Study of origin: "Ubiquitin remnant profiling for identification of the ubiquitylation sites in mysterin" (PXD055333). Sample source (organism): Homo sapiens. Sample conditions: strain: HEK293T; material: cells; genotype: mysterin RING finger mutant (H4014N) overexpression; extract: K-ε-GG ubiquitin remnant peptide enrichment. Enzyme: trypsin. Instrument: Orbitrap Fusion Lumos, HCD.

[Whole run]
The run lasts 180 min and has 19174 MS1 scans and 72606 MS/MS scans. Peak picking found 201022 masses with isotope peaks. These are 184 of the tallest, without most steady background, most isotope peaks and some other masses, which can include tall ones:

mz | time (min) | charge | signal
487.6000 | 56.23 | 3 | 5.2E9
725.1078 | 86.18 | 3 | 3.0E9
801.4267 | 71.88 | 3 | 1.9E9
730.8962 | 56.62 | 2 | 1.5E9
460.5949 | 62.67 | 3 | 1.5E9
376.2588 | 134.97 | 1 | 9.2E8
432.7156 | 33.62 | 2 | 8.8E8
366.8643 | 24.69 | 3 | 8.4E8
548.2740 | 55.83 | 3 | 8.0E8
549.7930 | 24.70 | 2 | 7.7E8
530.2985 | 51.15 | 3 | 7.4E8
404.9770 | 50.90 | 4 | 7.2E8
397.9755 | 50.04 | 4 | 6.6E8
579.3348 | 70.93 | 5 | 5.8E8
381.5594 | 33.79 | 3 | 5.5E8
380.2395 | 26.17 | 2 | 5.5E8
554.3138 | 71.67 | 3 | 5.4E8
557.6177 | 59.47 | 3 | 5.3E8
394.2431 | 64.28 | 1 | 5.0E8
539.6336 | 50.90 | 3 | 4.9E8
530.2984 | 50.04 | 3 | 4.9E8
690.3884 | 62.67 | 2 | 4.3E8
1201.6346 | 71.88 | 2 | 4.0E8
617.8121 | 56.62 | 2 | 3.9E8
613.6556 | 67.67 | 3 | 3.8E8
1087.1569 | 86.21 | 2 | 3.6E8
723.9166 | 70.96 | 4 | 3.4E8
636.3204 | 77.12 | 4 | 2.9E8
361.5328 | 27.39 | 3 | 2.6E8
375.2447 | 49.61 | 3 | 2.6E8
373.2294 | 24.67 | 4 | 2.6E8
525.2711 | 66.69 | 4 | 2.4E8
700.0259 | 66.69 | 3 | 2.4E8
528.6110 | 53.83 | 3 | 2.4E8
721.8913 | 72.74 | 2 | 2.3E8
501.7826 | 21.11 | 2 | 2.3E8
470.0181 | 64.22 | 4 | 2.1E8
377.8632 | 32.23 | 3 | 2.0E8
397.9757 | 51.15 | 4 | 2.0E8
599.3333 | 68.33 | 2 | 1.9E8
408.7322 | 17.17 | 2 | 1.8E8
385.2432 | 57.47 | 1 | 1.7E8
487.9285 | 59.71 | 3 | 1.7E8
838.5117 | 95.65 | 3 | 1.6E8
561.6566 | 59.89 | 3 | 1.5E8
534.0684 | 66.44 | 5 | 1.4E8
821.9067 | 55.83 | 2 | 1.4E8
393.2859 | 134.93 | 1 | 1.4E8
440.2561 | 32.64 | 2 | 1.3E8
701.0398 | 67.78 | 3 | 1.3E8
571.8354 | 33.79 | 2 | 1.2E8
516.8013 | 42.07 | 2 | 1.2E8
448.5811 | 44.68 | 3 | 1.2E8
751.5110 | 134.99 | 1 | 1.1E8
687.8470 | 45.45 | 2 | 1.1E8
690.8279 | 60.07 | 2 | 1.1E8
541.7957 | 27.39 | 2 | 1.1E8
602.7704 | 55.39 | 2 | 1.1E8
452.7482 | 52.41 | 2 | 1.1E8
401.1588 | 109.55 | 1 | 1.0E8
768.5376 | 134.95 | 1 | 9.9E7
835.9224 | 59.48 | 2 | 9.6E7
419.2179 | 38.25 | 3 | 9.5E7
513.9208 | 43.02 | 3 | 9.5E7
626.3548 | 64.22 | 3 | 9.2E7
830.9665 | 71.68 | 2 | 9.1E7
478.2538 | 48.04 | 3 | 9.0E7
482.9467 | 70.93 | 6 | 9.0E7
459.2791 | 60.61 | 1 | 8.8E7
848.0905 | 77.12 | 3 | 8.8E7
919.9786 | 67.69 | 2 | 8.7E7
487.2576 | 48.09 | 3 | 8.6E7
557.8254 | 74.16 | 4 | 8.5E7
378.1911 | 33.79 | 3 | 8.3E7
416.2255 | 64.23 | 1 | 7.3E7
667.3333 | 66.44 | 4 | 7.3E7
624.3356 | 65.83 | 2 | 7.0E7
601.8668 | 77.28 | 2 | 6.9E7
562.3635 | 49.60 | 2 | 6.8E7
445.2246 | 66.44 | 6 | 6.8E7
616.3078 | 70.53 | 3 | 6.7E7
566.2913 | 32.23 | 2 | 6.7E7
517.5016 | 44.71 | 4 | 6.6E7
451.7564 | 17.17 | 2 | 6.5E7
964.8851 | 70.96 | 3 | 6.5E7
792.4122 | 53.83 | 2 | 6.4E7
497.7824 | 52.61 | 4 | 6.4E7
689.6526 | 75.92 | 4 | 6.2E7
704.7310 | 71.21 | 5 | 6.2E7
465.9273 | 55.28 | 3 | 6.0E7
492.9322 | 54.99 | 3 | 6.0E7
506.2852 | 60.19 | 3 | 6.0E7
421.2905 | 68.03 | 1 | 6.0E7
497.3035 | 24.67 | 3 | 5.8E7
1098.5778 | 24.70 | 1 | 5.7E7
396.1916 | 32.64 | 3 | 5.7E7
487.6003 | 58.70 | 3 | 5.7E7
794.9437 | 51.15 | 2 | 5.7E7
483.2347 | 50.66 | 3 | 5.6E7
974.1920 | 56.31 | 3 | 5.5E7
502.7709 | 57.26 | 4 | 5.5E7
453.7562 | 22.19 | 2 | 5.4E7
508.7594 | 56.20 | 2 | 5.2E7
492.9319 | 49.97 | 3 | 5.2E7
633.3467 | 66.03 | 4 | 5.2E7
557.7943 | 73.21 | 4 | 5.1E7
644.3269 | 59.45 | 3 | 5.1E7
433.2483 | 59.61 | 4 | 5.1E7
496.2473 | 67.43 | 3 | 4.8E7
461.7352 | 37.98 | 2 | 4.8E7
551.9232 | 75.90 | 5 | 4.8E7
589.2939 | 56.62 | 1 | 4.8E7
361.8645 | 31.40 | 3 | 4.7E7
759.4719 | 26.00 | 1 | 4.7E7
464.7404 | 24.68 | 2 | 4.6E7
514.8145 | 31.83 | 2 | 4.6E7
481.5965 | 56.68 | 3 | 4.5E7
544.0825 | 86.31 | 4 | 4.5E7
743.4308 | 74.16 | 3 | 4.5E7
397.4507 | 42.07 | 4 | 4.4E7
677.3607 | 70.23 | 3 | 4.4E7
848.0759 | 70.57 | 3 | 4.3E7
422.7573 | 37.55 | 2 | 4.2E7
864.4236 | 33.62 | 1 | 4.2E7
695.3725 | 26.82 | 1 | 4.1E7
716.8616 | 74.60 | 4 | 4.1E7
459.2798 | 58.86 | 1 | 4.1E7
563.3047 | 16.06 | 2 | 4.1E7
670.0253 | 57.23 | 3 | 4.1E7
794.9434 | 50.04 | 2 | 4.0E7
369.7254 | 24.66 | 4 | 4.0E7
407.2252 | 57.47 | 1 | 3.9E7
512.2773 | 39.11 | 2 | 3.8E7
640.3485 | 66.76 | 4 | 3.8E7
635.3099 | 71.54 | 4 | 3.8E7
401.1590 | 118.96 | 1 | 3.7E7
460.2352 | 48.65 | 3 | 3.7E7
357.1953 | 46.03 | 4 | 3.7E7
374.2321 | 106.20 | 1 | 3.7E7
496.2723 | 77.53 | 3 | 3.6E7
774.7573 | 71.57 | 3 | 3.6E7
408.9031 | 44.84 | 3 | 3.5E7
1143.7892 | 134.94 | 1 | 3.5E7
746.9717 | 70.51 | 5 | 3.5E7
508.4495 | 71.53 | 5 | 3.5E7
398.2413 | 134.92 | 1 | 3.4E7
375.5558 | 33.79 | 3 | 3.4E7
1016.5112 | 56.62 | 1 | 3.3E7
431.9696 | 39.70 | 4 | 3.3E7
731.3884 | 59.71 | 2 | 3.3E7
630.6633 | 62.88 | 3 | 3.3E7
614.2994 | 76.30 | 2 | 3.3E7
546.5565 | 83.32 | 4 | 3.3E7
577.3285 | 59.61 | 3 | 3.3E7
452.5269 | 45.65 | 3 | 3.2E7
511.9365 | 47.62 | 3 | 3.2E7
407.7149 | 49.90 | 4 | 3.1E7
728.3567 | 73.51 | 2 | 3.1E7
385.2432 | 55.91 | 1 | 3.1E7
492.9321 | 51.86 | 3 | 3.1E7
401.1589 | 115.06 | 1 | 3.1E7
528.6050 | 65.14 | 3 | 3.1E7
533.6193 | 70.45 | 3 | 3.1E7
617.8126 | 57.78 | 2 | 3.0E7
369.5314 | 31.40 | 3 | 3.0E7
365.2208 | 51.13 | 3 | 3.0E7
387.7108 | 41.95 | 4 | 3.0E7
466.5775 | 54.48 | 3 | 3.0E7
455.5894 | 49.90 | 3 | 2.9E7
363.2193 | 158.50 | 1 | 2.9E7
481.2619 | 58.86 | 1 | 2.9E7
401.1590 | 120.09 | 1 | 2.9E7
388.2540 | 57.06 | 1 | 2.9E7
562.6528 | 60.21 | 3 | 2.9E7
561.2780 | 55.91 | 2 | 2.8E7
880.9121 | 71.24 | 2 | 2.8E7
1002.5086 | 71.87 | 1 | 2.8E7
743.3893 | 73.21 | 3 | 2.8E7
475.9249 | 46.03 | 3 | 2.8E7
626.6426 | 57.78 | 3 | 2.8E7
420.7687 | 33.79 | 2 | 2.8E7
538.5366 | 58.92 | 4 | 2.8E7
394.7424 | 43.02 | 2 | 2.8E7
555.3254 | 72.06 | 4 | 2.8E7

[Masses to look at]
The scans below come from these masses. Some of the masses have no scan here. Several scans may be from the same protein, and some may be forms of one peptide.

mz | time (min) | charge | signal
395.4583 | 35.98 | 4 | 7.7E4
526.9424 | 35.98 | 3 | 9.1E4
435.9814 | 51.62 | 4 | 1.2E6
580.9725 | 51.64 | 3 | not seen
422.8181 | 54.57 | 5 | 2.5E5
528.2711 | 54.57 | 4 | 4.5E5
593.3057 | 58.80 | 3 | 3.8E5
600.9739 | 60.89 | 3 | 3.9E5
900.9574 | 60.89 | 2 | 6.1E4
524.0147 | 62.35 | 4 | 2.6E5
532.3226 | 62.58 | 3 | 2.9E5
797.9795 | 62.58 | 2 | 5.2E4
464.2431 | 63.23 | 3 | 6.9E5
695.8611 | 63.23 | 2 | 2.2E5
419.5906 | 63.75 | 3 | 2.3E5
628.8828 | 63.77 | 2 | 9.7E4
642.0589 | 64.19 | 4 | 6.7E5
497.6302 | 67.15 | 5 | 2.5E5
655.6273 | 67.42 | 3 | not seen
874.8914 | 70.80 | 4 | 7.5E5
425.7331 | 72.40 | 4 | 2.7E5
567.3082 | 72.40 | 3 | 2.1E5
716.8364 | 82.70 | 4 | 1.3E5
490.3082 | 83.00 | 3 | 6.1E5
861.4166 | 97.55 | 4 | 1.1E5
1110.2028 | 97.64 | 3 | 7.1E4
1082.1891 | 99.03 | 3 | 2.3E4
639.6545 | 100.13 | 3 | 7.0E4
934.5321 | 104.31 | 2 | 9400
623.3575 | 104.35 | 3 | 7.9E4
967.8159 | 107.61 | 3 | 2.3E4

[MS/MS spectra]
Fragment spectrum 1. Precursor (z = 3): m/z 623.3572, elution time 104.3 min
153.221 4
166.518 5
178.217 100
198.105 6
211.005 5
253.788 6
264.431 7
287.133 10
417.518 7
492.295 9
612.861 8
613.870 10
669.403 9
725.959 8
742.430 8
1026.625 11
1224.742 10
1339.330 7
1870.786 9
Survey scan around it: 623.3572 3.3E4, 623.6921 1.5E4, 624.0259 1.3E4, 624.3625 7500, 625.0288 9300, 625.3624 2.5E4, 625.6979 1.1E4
Annotated peaks:
287.133	b_3
669.403	y_12++
492.295	y_4
742.430	y_6
612.861	y_11++
Assignment: TGQMLLAQGLILHFLGR
Reliability: strong, 90%
Alternative assignments: n/a

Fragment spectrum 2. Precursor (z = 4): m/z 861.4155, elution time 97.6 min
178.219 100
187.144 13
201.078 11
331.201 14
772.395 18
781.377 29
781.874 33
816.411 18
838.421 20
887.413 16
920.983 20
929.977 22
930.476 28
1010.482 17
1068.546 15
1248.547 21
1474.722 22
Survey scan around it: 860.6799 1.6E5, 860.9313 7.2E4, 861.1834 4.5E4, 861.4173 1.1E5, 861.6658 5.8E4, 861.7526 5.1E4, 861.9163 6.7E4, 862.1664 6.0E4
Annotated peaks:
781.874	y_13++ 13C
781.377	y_13++
930.476	y_16++ 13C
1474.722	y_12
929.977	y_16++
1248.547	y_10
920.983	y_16-H2O++
772.395	y_6
1010.482	b_9
Assignment: GLADK(gg)QGPEEC(cam)DAVALLSLINSC(cam)DHFVVDR
Reliability: weak, 60%
Alternative assignments: other [weak, 40%]

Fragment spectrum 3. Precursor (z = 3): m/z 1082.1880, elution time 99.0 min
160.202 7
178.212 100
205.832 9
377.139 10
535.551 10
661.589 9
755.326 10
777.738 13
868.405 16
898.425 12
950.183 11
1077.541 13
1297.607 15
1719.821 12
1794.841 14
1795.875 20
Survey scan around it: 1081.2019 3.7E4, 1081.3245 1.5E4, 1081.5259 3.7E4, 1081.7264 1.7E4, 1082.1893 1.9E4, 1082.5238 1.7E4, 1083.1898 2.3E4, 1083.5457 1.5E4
Annotated peaks:
868.405	y_7
1794.841	y_14
755.326	y_6
377.139	b_3
Assignment: DFNQNFILTAQASPSNTVWK(gg)IASDC(cam)FR
Reliability: weak, 60%
Alternative assignments: other [weak, 40%]

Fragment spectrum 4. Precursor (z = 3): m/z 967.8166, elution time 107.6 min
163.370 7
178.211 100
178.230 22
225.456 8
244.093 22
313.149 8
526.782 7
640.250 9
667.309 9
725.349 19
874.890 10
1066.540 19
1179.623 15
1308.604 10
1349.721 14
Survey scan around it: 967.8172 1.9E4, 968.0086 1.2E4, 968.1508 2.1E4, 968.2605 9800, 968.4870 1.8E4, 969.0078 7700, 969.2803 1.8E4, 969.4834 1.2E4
Annotated peaks:
1066.540	y_9
725.349	y_6
1179.623	y_10
1349.721	y_12
Assignment: SAEGAPQK(gg)EVYFMGLIDILTQYDAK
Reliability: weak, 60%
Alternative assignments: other [weak, 40%]

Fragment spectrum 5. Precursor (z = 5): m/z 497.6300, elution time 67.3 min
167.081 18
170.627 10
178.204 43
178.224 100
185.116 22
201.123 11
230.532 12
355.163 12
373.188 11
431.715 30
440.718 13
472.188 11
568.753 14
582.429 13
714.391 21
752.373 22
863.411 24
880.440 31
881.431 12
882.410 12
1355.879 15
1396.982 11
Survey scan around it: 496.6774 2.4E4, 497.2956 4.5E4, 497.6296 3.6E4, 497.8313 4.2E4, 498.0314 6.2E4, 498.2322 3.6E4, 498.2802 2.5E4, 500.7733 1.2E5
Annotated peaks:
863.411	y_13++
568.753	y_9++
373.188	y_6++
Assignment: EMFGYMK(gg)LHPEDFPEEDKK
Reliability: weak, 55%
Alternative assignments: other [weak, 45%]

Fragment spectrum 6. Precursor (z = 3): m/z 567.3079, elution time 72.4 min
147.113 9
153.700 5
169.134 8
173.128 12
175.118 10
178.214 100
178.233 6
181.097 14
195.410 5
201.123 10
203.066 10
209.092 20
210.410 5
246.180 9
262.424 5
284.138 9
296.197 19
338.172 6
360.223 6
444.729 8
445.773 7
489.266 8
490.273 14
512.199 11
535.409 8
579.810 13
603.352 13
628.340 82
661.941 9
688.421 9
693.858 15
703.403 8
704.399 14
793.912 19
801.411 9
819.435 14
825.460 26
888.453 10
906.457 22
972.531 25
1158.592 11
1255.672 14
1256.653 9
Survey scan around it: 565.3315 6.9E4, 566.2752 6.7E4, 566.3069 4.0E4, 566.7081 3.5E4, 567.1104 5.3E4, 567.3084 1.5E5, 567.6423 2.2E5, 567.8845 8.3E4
Annotated peaks:
628.340	y_9++
825.460	y_6
972.531	y_7
296.197	b_3-H2O
793.912	y_12++
693.858	y_10++
1255.672	y_9
579.810	y_8++
173.128	a_2
175.118	y_1
201.123	b_2
Assignment: LSLMPWFHGK(gg)ITR
Reliability: very strong, 99%
Alternative assignments: n/a

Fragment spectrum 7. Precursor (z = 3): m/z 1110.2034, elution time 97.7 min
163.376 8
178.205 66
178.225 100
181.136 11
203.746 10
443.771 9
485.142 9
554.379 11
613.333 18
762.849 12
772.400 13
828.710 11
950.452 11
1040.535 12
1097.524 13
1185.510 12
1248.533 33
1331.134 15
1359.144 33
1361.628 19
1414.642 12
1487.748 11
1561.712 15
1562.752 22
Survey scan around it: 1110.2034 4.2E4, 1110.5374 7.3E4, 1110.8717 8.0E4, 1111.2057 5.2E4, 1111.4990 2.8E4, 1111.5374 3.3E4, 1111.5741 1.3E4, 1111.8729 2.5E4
Annotated peaks:
1248.533	y_10
1361.628	y_11
613.333	b_6
1561.712	y_13
772.400	y_6
762.849	b_15-NH3++
1185.510	b_11
Assignment: GLADKQGPEEC(cam)DAVALLSLINSC(cam)DHFVVDR
Reliability: weak, 60%
Alternative assignments: other [weak, 40%]

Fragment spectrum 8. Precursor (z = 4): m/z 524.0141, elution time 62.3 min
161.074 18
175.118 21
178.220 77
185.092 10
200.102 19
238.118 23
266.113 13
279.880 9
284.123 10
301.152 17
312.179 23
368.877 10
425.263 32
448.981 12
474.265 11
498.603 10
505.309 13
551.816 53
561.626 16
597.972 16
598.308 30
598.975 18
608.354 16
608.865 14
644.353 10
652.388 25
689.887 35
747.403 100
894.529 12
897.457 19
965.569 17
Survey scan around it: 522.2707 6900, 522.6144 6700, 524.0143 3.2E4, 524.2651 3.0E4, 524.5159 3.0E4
Annotated peaks:
747.403	y_11++
551.816	y_8++
689.887	y_10++
425.263	y_3
652.388	y_5
312.179	y_2
175.118	y_1
200.102	internal-AQ
301.152	internal-TAQ
965.569	y_7
608.354	y_9++
266.113	b_3-H2O
894.529	y_6
498.603	y_11+++
284.123	b_3
185.092	a_2
Assignment: (pyro)-QTAQGMDYLHAK(gg)NIIHR
Reliability: very strong, 99%
Alternative assignments: n/a

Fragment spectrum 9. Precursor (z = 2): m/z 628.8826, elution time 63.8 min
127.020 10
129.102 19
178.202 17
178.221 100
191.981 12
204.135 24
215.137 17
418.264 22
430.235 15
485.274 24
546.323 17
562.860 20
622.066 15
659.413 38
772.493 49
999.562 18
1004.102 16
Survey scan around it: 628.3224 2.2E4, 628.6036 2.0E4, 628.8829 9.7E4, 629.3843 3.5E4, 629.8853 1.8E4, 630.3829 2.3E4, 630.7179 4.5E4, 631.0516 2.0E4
Annotated peaks:
772.493	y_7
659.413	y_6
485.274	b_3
204.135	y_2
418.264	y_4
129.102	y_1-H2O
215.137	a_2
546.323	y_5
Assignment: ELK(gg)LLQTIGK
Reliability: very strong, 99%
Alternative assignments: n/a

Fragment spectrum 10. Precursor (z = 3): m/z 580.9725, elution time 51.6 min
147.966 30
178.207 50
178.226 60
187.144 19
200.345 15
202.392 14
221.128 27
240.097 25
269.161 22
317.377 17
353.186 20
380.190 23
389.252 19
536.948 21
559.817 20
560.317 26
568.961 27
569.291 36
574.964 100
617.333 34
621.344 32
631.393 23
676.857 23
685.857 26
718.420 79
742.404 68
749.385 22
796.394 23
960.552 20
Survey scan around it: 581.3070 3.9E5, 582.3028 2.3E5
Annotated peaks:
574.964	precursor-H2O+++
742.404	y_11++
621.344	y_9++
685.857	y_10++
240.097	b_2-H2O
676.857	y_10-H2O++
796.394	b_12-H2O++
380.190	internal-LEH
749.385	y_6
269.161	y_2
353.186	b_3-H2O
Assignment: EQLEHIK(gg)THELHL
Reliability: strong, 90%
Alternative assignments: n/a

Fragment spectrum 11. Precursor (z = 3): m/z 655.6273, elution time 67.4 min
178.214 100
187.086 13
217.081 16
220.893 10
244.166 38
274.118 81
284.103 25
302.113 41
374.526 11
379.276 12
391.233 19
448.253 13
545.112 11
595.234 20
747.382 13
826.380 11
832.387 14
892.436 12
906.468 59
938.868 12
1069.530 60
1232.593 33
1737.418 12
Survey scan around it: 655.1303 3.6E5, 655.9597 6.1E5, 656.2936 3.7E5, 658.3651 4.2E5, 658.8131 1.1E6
Annotated peaks:
274.118	a_2
1069.530	y_8
906.468	y_7
302.113	b_2
244.166	y_2
1232.593	y_9
284.103	b_2-H2O
391.233	y_3
217.081	internal-TD
832.387	y_13++
448.253	y_4
Assignment: DWTDTNYYSEK(gg)GFPK
Reliability: very strong, 99%
Alternative assignments: n/a

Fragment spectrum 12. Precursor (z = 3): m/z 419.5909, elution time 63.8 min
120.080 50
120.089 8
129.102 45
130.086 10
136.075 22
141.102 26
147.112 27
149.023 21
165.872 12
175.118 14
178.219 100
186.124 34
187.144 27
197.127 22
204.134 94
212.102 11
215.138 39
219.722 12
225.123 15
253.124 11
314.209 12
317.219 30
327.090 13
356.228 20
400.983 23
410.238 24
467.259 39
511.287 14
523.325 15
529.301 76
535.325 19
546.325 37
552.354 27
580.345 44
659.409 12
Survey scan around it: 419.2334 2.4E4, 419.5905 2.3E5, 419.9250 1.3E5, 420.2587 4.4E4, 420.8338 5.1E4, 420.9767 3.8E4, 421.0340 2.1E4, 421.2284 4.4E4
Same neutral mass as scan 9, at another charge and at about the same time. The peaks in common include that scan's y_2, y_5 and y_6.
Annotated peaks:
204.134	y_2
529.301	y_5-NH3
129.102	y_1-H2O
580.345	b_4-H2O
467.259	b_3-H2O
215.138	a_2
546.325	y_5
186.124	y_2-H2O
317.219	y_3
147.112	y_1
356.228	b_5++
225.123	b_2-H2O
659.409	y_6
130.086	y_1-NH3
Assignment: ELK(gg)LLQTIGK
Reliability: very strong, 99%
Alternative assignments: n/a

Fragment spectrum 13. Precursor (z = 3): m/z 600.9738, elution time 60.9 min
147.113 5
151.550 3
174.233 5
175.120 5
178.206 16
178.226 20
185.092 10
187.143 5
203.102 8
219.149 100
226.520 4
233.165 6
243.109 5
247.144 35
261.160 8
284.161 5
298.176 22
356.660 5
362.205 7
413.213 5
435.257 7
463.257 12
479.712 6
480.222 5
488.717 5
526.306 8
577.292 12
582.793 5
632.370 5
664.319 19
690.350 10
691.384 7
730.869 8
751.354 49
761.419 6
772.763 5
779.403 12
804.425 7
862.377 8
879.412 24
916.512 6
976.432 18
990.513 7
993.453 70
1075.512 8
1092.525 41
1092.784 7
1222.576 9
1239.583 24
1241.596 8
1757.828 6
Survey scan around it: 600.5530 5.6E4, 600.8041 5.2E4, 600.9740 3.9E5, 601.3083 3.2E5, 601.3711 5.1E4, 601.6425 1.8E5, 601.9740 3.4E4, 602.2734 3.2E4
Annotated peaks:
219.149	a_2
993.453	y_7
751.354	y_5
1092.525	y_8
247.144	b_2
1239.583	y_9
879.412	y_6
664.319	y_4
976.432	y_7-NH3
577.292	y_3
463.257	internal-TTLF
185.092	internal-TT-H2O
1222.576	y_9-NH3
203.102	internal-TT
261.160	internal-LF
1075.512	y_8-NH3
862.377	y_6-NH3
691.384	b_6-H2O
233.165	internal-LF-CO
243.109	internal-NQ
488.717	y_7-NH3++
175.120	y_1
Assignment: FVTTLFVNQSSK(gg)C(cam)R
Reliability: very strong, 99%
Alternative assignments: n/a

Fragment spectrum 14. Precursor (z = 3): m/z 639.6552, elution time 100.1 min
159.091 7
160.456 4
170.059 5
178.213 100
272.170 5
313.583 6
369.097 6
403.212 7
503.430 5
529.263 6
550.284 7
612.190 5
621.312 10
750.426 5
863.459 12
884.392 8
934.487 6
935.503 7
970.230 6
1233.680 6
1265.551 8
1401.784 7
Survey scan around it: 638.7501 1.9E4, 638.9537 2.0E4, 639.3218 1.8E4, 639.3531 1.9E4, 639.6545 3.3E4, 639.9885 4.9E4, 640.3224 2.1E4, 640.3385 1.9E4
Annotated peaks:
863.459	y_6
621.312	y_5
884.392	b_7
550.284	y_4
159.091	imm. W
403.212	y_3
934.487	y_7
272.170	y_2
Assignment: WPVDAWEVAK(gg)AFMPR
Reliability: very strong, 99%
Alternative assignments: n/a

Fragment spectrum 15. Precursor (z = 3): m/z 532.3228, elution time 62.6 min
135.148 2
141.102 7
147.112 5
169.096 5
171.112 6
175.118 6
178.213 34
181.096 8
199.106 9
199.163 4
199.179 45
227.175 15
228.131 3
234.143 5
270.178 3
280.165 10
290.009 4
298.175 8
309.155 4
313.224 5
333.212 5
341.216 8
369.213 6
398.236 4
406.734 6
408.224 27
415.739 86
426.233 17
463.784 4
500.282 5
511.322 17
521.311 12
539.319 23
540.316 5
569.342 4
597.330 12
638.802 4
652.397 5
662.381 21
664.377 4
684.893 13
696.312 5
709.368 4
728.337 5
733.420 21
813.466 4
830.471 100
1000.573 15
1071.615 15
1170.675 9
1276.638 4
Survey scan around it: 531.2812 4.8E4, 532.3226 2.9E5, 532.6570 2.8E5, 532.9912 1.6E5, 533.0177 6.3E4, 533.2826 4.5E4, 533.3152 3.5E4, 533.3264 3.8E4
Annotated peaks:
830.471	y_7
415.739	y_7++
199.179	a_2
539.319	internal-PTVAGI
662.381	y_5
733.420	y_6
426.233	internal-PTVAG
227.175	b_2
1071.615	y_10
1000.573	y_9
684.893	y_13++
597.330	internal-PASK(gg)V
280.165	internal-PTV-H2O
199.106	internal-PT
1170.675	y_11
341.216	internal-VAGI
298.175	internal-PTV
181.096	internal-PT-H2O
141.102	internal-PA-CO
369.213	internal-PTVA
171.112	internal-VA
406.734	y_7-H2O++
147.112	y_1
652.397	b_7
333.212	y_3
169.096	internal-PA
234.143	y_2
500.282	internal-ASK(gg)V
228.131	internal-VAG
Assignment: LLPTVAGIPASK(gg)VSK
Reliability: very strong, 99%
Alternative assignments: n/a

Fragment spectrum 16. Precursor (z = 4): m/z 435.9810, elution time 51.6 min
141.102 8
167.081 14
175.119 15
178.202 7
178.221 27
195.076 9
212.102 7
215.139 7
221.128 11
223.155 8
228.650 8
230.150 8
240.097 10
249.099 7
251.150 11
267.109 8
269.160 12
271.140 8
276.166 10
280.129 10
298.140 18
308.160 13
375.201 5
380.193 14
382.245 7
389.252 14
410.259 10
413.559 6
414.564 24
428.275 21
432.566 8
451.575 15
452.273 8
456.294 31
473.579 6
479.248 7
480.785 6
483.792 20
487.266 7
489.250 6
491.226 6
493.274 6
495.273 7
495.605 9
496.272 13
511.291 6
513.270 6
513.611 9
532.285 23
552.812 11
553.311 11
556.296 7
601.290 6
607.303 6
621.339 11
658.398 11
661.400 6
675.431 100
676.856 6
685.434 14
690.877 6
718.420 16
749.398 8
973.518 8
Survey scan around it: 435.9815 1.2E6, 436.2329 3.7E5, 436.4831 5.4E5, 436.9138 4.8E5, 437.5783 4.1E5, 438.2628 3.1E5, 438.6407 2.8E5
The same neutral mass as scan 10, in a different charge state and at about the same time. Recurring here: scan 10's y_2, y_6 and y_9++.
Annotated peaks:
414.564	y_9+++
496.272	y_7++
269.160	y_2
251.150	y_2-H2O
621.339	y_9++
553.311	y_8++ 13C
552.812	y_8++
240.097	b_2-H2O
495.605	y_11+++ 13C
749.398	y_6
973.518	y_7-H2O
487.266	y_7-H2O++
382.245	y_3
495.273	y_11+++
493.274	y_4-H2O
607.303	b_9-NH3++
676.856	y_10-H2O++
511.291	y_4
375.201	y_6++
Assignment: EQLEHIK(gg)THELHL
Reliability: very strong, 99%
Alternative assignments: n/a

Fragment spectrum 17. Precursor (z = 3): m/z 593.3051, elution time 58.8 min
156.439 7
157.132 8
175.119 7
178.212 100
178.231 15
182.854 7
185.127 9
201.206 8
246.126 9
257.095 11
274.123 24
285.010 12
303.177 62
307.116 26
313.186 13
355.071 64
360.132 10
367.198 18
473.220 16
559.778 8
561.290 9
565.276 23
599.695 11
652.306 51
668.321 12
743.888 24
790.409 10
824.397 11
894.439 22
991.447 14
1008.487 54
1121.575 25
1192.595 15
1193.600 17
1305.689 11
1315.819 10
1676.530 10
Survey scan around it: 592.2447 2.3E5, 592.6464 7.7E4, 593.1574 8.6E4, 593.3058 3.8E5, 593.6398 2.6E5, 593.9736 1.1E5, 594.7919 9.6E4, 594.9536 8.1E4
Annotated peaks:
303.177	y_2
1008.487	y_7
652.306	y_5
1121.575	y_8
743.888	y_12-H2O++
274.123	b_2
565.276	y_4
894.439	y_6
1193.600	y_9 13C
473.220	b_4
1192.595	y_9
991.447	y_7-NH3
313.186	internal-QAL
1305.689	y_10
824.397	y_13-NH3++
360.132	internal-C(cam)QA
246.126	a_2
561.290	y_8++
185.127	internal-AL
157.132	internal-AL-CO
175.119	y_1
Assignment: LC(cam)QALAINK(gg)SFDQR
Reliability: very strong, 99%
Alternative assignments: n/a

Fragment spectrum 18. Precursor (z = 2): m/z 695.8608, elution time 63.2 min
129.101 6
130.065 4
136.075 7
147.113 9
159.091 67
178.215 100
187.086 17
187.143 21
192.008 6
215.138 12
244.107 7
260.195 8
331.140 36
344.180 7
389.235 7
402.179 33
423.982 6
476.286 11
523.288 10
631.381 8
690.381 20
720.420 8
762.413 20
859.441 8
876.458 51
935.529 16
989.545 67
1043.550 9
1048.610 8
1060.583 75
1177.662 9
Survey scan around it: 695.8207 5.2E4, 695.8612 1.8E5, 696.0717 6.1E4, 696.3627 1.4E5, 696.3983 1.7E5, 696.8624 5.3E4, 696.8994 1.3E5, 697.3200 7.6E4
Annotated peaks:
1060.583	y_8
159.091	imm. W
989.545	y_7
876.458	y_6
331.140	b_3
402.179	b_4
762.413	y_5
1043.550	y_8-NH3
147.113	y_1
631.381	y_4
859.441	y_6-NH3
260.195	y_2
389.235	y_3
244.107	internal-GW
129.101	y_1-H2O
Assignment: SGWALNMK(gg)ELK
Reliability: very strong, 99%
Alternative assignments: n/a

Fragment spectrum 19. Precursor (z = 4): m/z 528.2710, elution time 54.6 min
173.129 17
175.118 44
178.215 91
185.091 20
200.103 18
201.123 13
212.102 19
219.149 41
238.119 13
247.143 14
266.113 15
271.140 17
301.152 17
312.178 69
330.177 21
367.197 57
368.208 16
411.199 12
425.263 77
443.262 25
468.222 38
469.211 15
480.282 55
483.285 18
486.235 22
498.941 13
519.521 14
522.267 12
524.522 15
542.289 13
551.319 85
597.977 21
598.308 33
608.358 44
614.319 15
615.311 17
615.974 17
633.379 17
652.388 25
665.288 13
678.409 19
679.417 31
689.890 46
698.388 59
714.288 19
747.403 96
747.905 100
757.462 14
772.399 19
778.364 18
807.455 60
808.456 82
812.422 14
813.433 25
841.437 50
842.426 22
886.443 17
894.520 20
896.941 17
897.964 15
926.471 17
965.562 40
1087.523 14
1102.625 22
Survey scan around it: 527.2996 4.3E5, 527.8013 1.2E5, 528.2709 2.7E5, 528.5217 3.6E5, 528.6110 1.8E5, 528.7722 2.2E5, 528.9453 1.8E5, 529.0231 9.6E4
Against scan 8, the neutral mass is about 17.03 Da heavier. Shared peaks include scan 8's y_2, y_3, y_5, y_6, y_7, y_9++, y_10++ and y_11++. Shifted by that mass: that scan's b_3 to 301.152.
Annotated peaks:
747.905	y_11++ 13C
747.403	y_11++
425.263	y_3
312.178	y_2
841.437	y_13++
689.890	y_10++
608.358	y_9++
175.118	y_1
965.562	y_7
468.222	b_5-H2O
652.388	y_5
1102.625	y_8
486.235	b_5
894.520	y_6
714.288	b_7-H2O
212.102	b_2-H2O
778.364	b_13-NH3++
483.285	y_7++
896.941	y_14-NH3++
301.152	b_3
368.208	y_8+++
469.211	b_5-NH3
542.289	y_12+++
411.199	b_4-H2O
Assignment: QTAQGMDYLHAK(gg)NIIHR
Reliability: very strong, 99%
Alternative assignments: n/a

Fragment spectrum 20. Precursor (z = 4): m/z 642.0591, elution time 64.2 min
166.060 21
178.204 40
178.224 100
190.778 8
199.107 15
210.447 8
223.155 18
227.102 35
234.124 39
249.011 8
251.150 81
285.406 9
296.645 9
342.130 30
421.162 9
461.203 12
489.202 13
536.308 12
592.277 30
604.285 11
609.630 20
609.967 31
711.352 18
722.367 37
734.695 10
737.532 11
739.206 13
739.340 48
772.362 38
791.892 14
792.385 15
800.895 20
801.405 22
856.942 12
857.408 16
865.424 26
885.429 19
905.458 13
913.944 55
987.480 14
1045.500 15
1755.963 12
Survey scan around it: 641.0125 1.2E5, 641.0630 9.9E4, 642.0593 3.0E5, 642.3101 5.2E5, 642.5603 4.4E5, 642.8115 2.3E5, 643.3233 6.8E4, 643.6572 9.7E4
Annotated peaks:
251.150	b_2
913.944	y_14++
739.340	b_6
772.362	y_18+++
722.367	y_6
227.102	internal-PE
609.967	y_14+++ 13C
342.130	internal-PED
592.277	b_5
865.424	y_13++
609.630	y_14+++
800.895	y_12++
885.429	y_7
223.155	a_2
792.385	y_12-NH3++
199.107	internal-PE-CO
791.892	y_12-H2O++
987.480	y_15++
489.202	internal-PEDF
536.308	y_4
296.645	b_5++
Assignment: LHPEDFPEEDKK(gg)TYGEIFEK
Reliability: weak, 50%
Alternative assignments: LHPEDFPEEDK(gg)KTYGEIFEK [weak, 40%]

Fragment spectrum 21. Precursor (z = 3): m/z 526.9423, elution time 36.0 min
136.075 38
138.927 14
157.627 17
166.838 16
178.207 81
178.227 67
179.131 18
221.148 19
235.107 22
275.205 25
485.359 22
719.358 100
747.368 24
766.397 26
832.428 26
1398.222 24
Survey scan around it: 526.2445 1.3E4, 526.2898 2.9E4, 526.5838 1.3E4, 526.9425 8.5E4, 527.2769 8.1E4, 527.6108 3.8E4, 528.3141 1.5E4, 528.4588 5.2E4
Annotated peaks:
719.358	y_6
136.075	imm. Y
832.428	y_7
275.205	y_2
747.368	b_5
Assignment: NQK(gg)VYIGEEEKK
Reliability: strong, 90%
Alternative assignments: n/a

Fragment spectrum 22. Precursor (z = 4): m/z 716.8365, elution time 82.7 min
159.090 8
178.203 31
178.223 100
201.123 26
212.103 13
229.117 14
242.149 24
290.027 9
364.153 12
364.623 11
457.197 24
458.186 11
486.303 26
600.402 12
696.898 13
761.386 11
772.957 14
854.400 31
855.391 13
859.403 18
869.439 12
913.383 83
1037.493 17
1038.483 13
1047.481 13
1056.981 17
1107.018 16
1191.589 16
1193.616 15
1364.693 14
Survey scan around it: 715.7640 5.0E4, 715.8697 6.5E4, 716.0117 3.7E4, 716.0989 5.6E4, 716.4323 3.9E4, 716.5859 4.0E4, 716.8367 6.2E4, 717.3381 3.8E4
Annotated peaks:
913.383	y_8
457.197	y_8++
859.403	y_15++
1047.481	b_8
364.153	internal-SEF
159.090	imm. W
Assignment: VSK(gg)WSTDEVSEFIQSLPGC(cam)EEHGK selected as M+1
Reliability: weak, 60%
Alternative assignments: other [weak, 40%]

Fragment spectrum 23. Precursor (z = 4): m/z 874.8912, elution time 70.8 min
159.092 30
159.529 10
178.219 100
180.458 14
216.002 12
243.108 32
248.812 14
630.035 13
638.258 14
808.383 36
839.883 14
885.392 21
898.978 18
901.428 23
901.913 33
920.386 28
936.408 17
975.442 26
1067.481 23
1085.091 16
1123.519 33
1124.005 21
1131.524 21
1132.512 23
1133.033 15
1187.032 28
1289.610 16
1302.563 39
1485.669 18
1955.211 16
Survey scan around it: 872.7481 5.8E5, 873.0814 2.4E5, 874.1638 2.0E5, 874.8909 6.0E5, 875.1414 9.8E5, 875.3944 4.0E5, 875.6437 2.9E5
Annotated peaks: none made
Assignment: not identified

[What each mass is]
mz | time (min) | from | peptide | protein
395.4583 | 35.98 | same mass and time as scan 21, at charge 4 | NQK(gg)VYIGEEEKK | PIP4K2C
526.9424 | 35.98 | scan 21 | NQK(gg)VYIGEEEKK | PIP4K2C
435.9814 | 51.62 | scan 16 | EQLEHIK(gg)THELHL | CSK
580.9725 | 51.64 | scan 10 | EQLEHIK(gg)THELHL | CSK
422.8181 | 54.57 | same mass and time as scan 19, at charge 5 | QTAQGMDYLHAK(gg)NIIHR | ARAF (or a close relative)
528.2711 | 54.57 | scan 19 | QTAQGMDYLHAK(gg)NIIHR | ARAF (or a close relative)
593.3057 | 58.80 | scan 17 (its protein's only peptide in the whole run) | LC(cam)QALAINK(gg)SFDQR | MPG (rests on one peptide)
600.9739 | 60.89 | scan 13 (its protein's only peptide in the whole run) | FVTTLFVNQSSK(gg)C(cam)R | AMD1 (rests on one peptide)
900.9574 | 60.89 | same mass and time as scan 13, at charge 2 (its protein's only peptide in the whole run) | FVTTLFVNQSSK(gg)C(cam)R | AMD1 (rests on one peptide)
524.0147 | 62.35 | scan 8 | (pyro)-QTAQGMDYLHAK(gg)NIIHR | ARAF (or a close relative)
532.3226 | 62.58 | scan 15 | LLPTVAGIPASK(gg)VSK | L3MBTL3
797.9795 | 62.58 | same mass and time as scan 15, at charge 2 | LLPTVAGIPASK(gg)VSK | L3MBTL3
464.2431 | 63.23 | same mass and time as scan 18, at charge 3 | SGWALNMK(gg)ELK | CSK
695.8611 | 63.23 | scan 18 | SGWALNMK(gg)ELK | CSK
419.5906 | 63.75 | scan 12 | ELK(gg)LLQTIGK | CSK
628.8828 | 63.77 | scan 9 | ELK(gg)LLQTIGK | CSK
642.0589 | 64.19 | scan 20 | LHPEDFPEEDKK(gg)TYGEIFEK (site uncertain) | NDUFC2
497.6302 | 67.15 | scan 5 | EMFGYMK(gg)LHPEDFPEEDKK (uncertain) | NDUFC2, if the peptide is right
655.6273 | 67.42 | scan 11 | DWTDTNYYSEK(gg)GFPK | TSPAN6
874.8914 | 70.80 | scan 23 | unassigned | -
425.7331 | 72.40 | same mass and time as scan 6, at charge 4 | LSLMPWFHGK(gg)ITR | CSK
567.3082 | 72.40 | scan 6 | LSLMPWFHGK(gg)ITR | CSK
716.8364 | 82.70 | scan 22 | VSK(gg)WSTDEVSEFIQSLPGC(cam)EEHGK selected as M+1 (uncertain) | L3MBTL3, if the peptide is right
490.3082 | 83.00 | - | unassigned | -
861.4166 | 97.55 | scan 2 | GLADK(gg)QGPEEC(cam)DAVALLSLINSC(cam)DHFVVDR (uncertain) | CXorf38, if the peptide is right
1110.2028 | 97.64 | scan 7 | GLADKQGPEEC(cam)DAVALLSLINSC(cam)DHFVVDR (uncertain) | CXorf38, if the peptide is right
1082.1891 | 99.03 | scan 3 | DFNQNFILTAQASPSNTVWK(gg)IASDC(cam)FR (uncertain) | NXT1, if the peptide is right
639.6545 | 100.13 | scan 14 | WPVDAWEVAK(gg)AFMPR | CXorf38
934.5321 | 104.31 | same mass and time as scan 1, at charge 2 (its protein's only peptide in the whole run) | TGQMLLAQGLILHFLGR | ATG4C (rests on one peptide)
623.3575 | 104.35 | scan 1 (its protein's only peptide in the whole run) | TGQMLLAQGLILHFLGR | ATG4C (rests on one peptide)
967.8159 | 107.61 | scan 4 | SAEGAPQK(gg)EVYFMGLIDILTQYDAK (uncertain) | PIP4K2C, if the peptide is right

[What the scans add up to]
- Scans 6, 9, 10, 12, 16 and 18: 4 peptides of Tyrosine-protein kinase CSK (CSK, P41240). These scans cover residues 77-89, 186-203 and 438-450 of its 450 residues.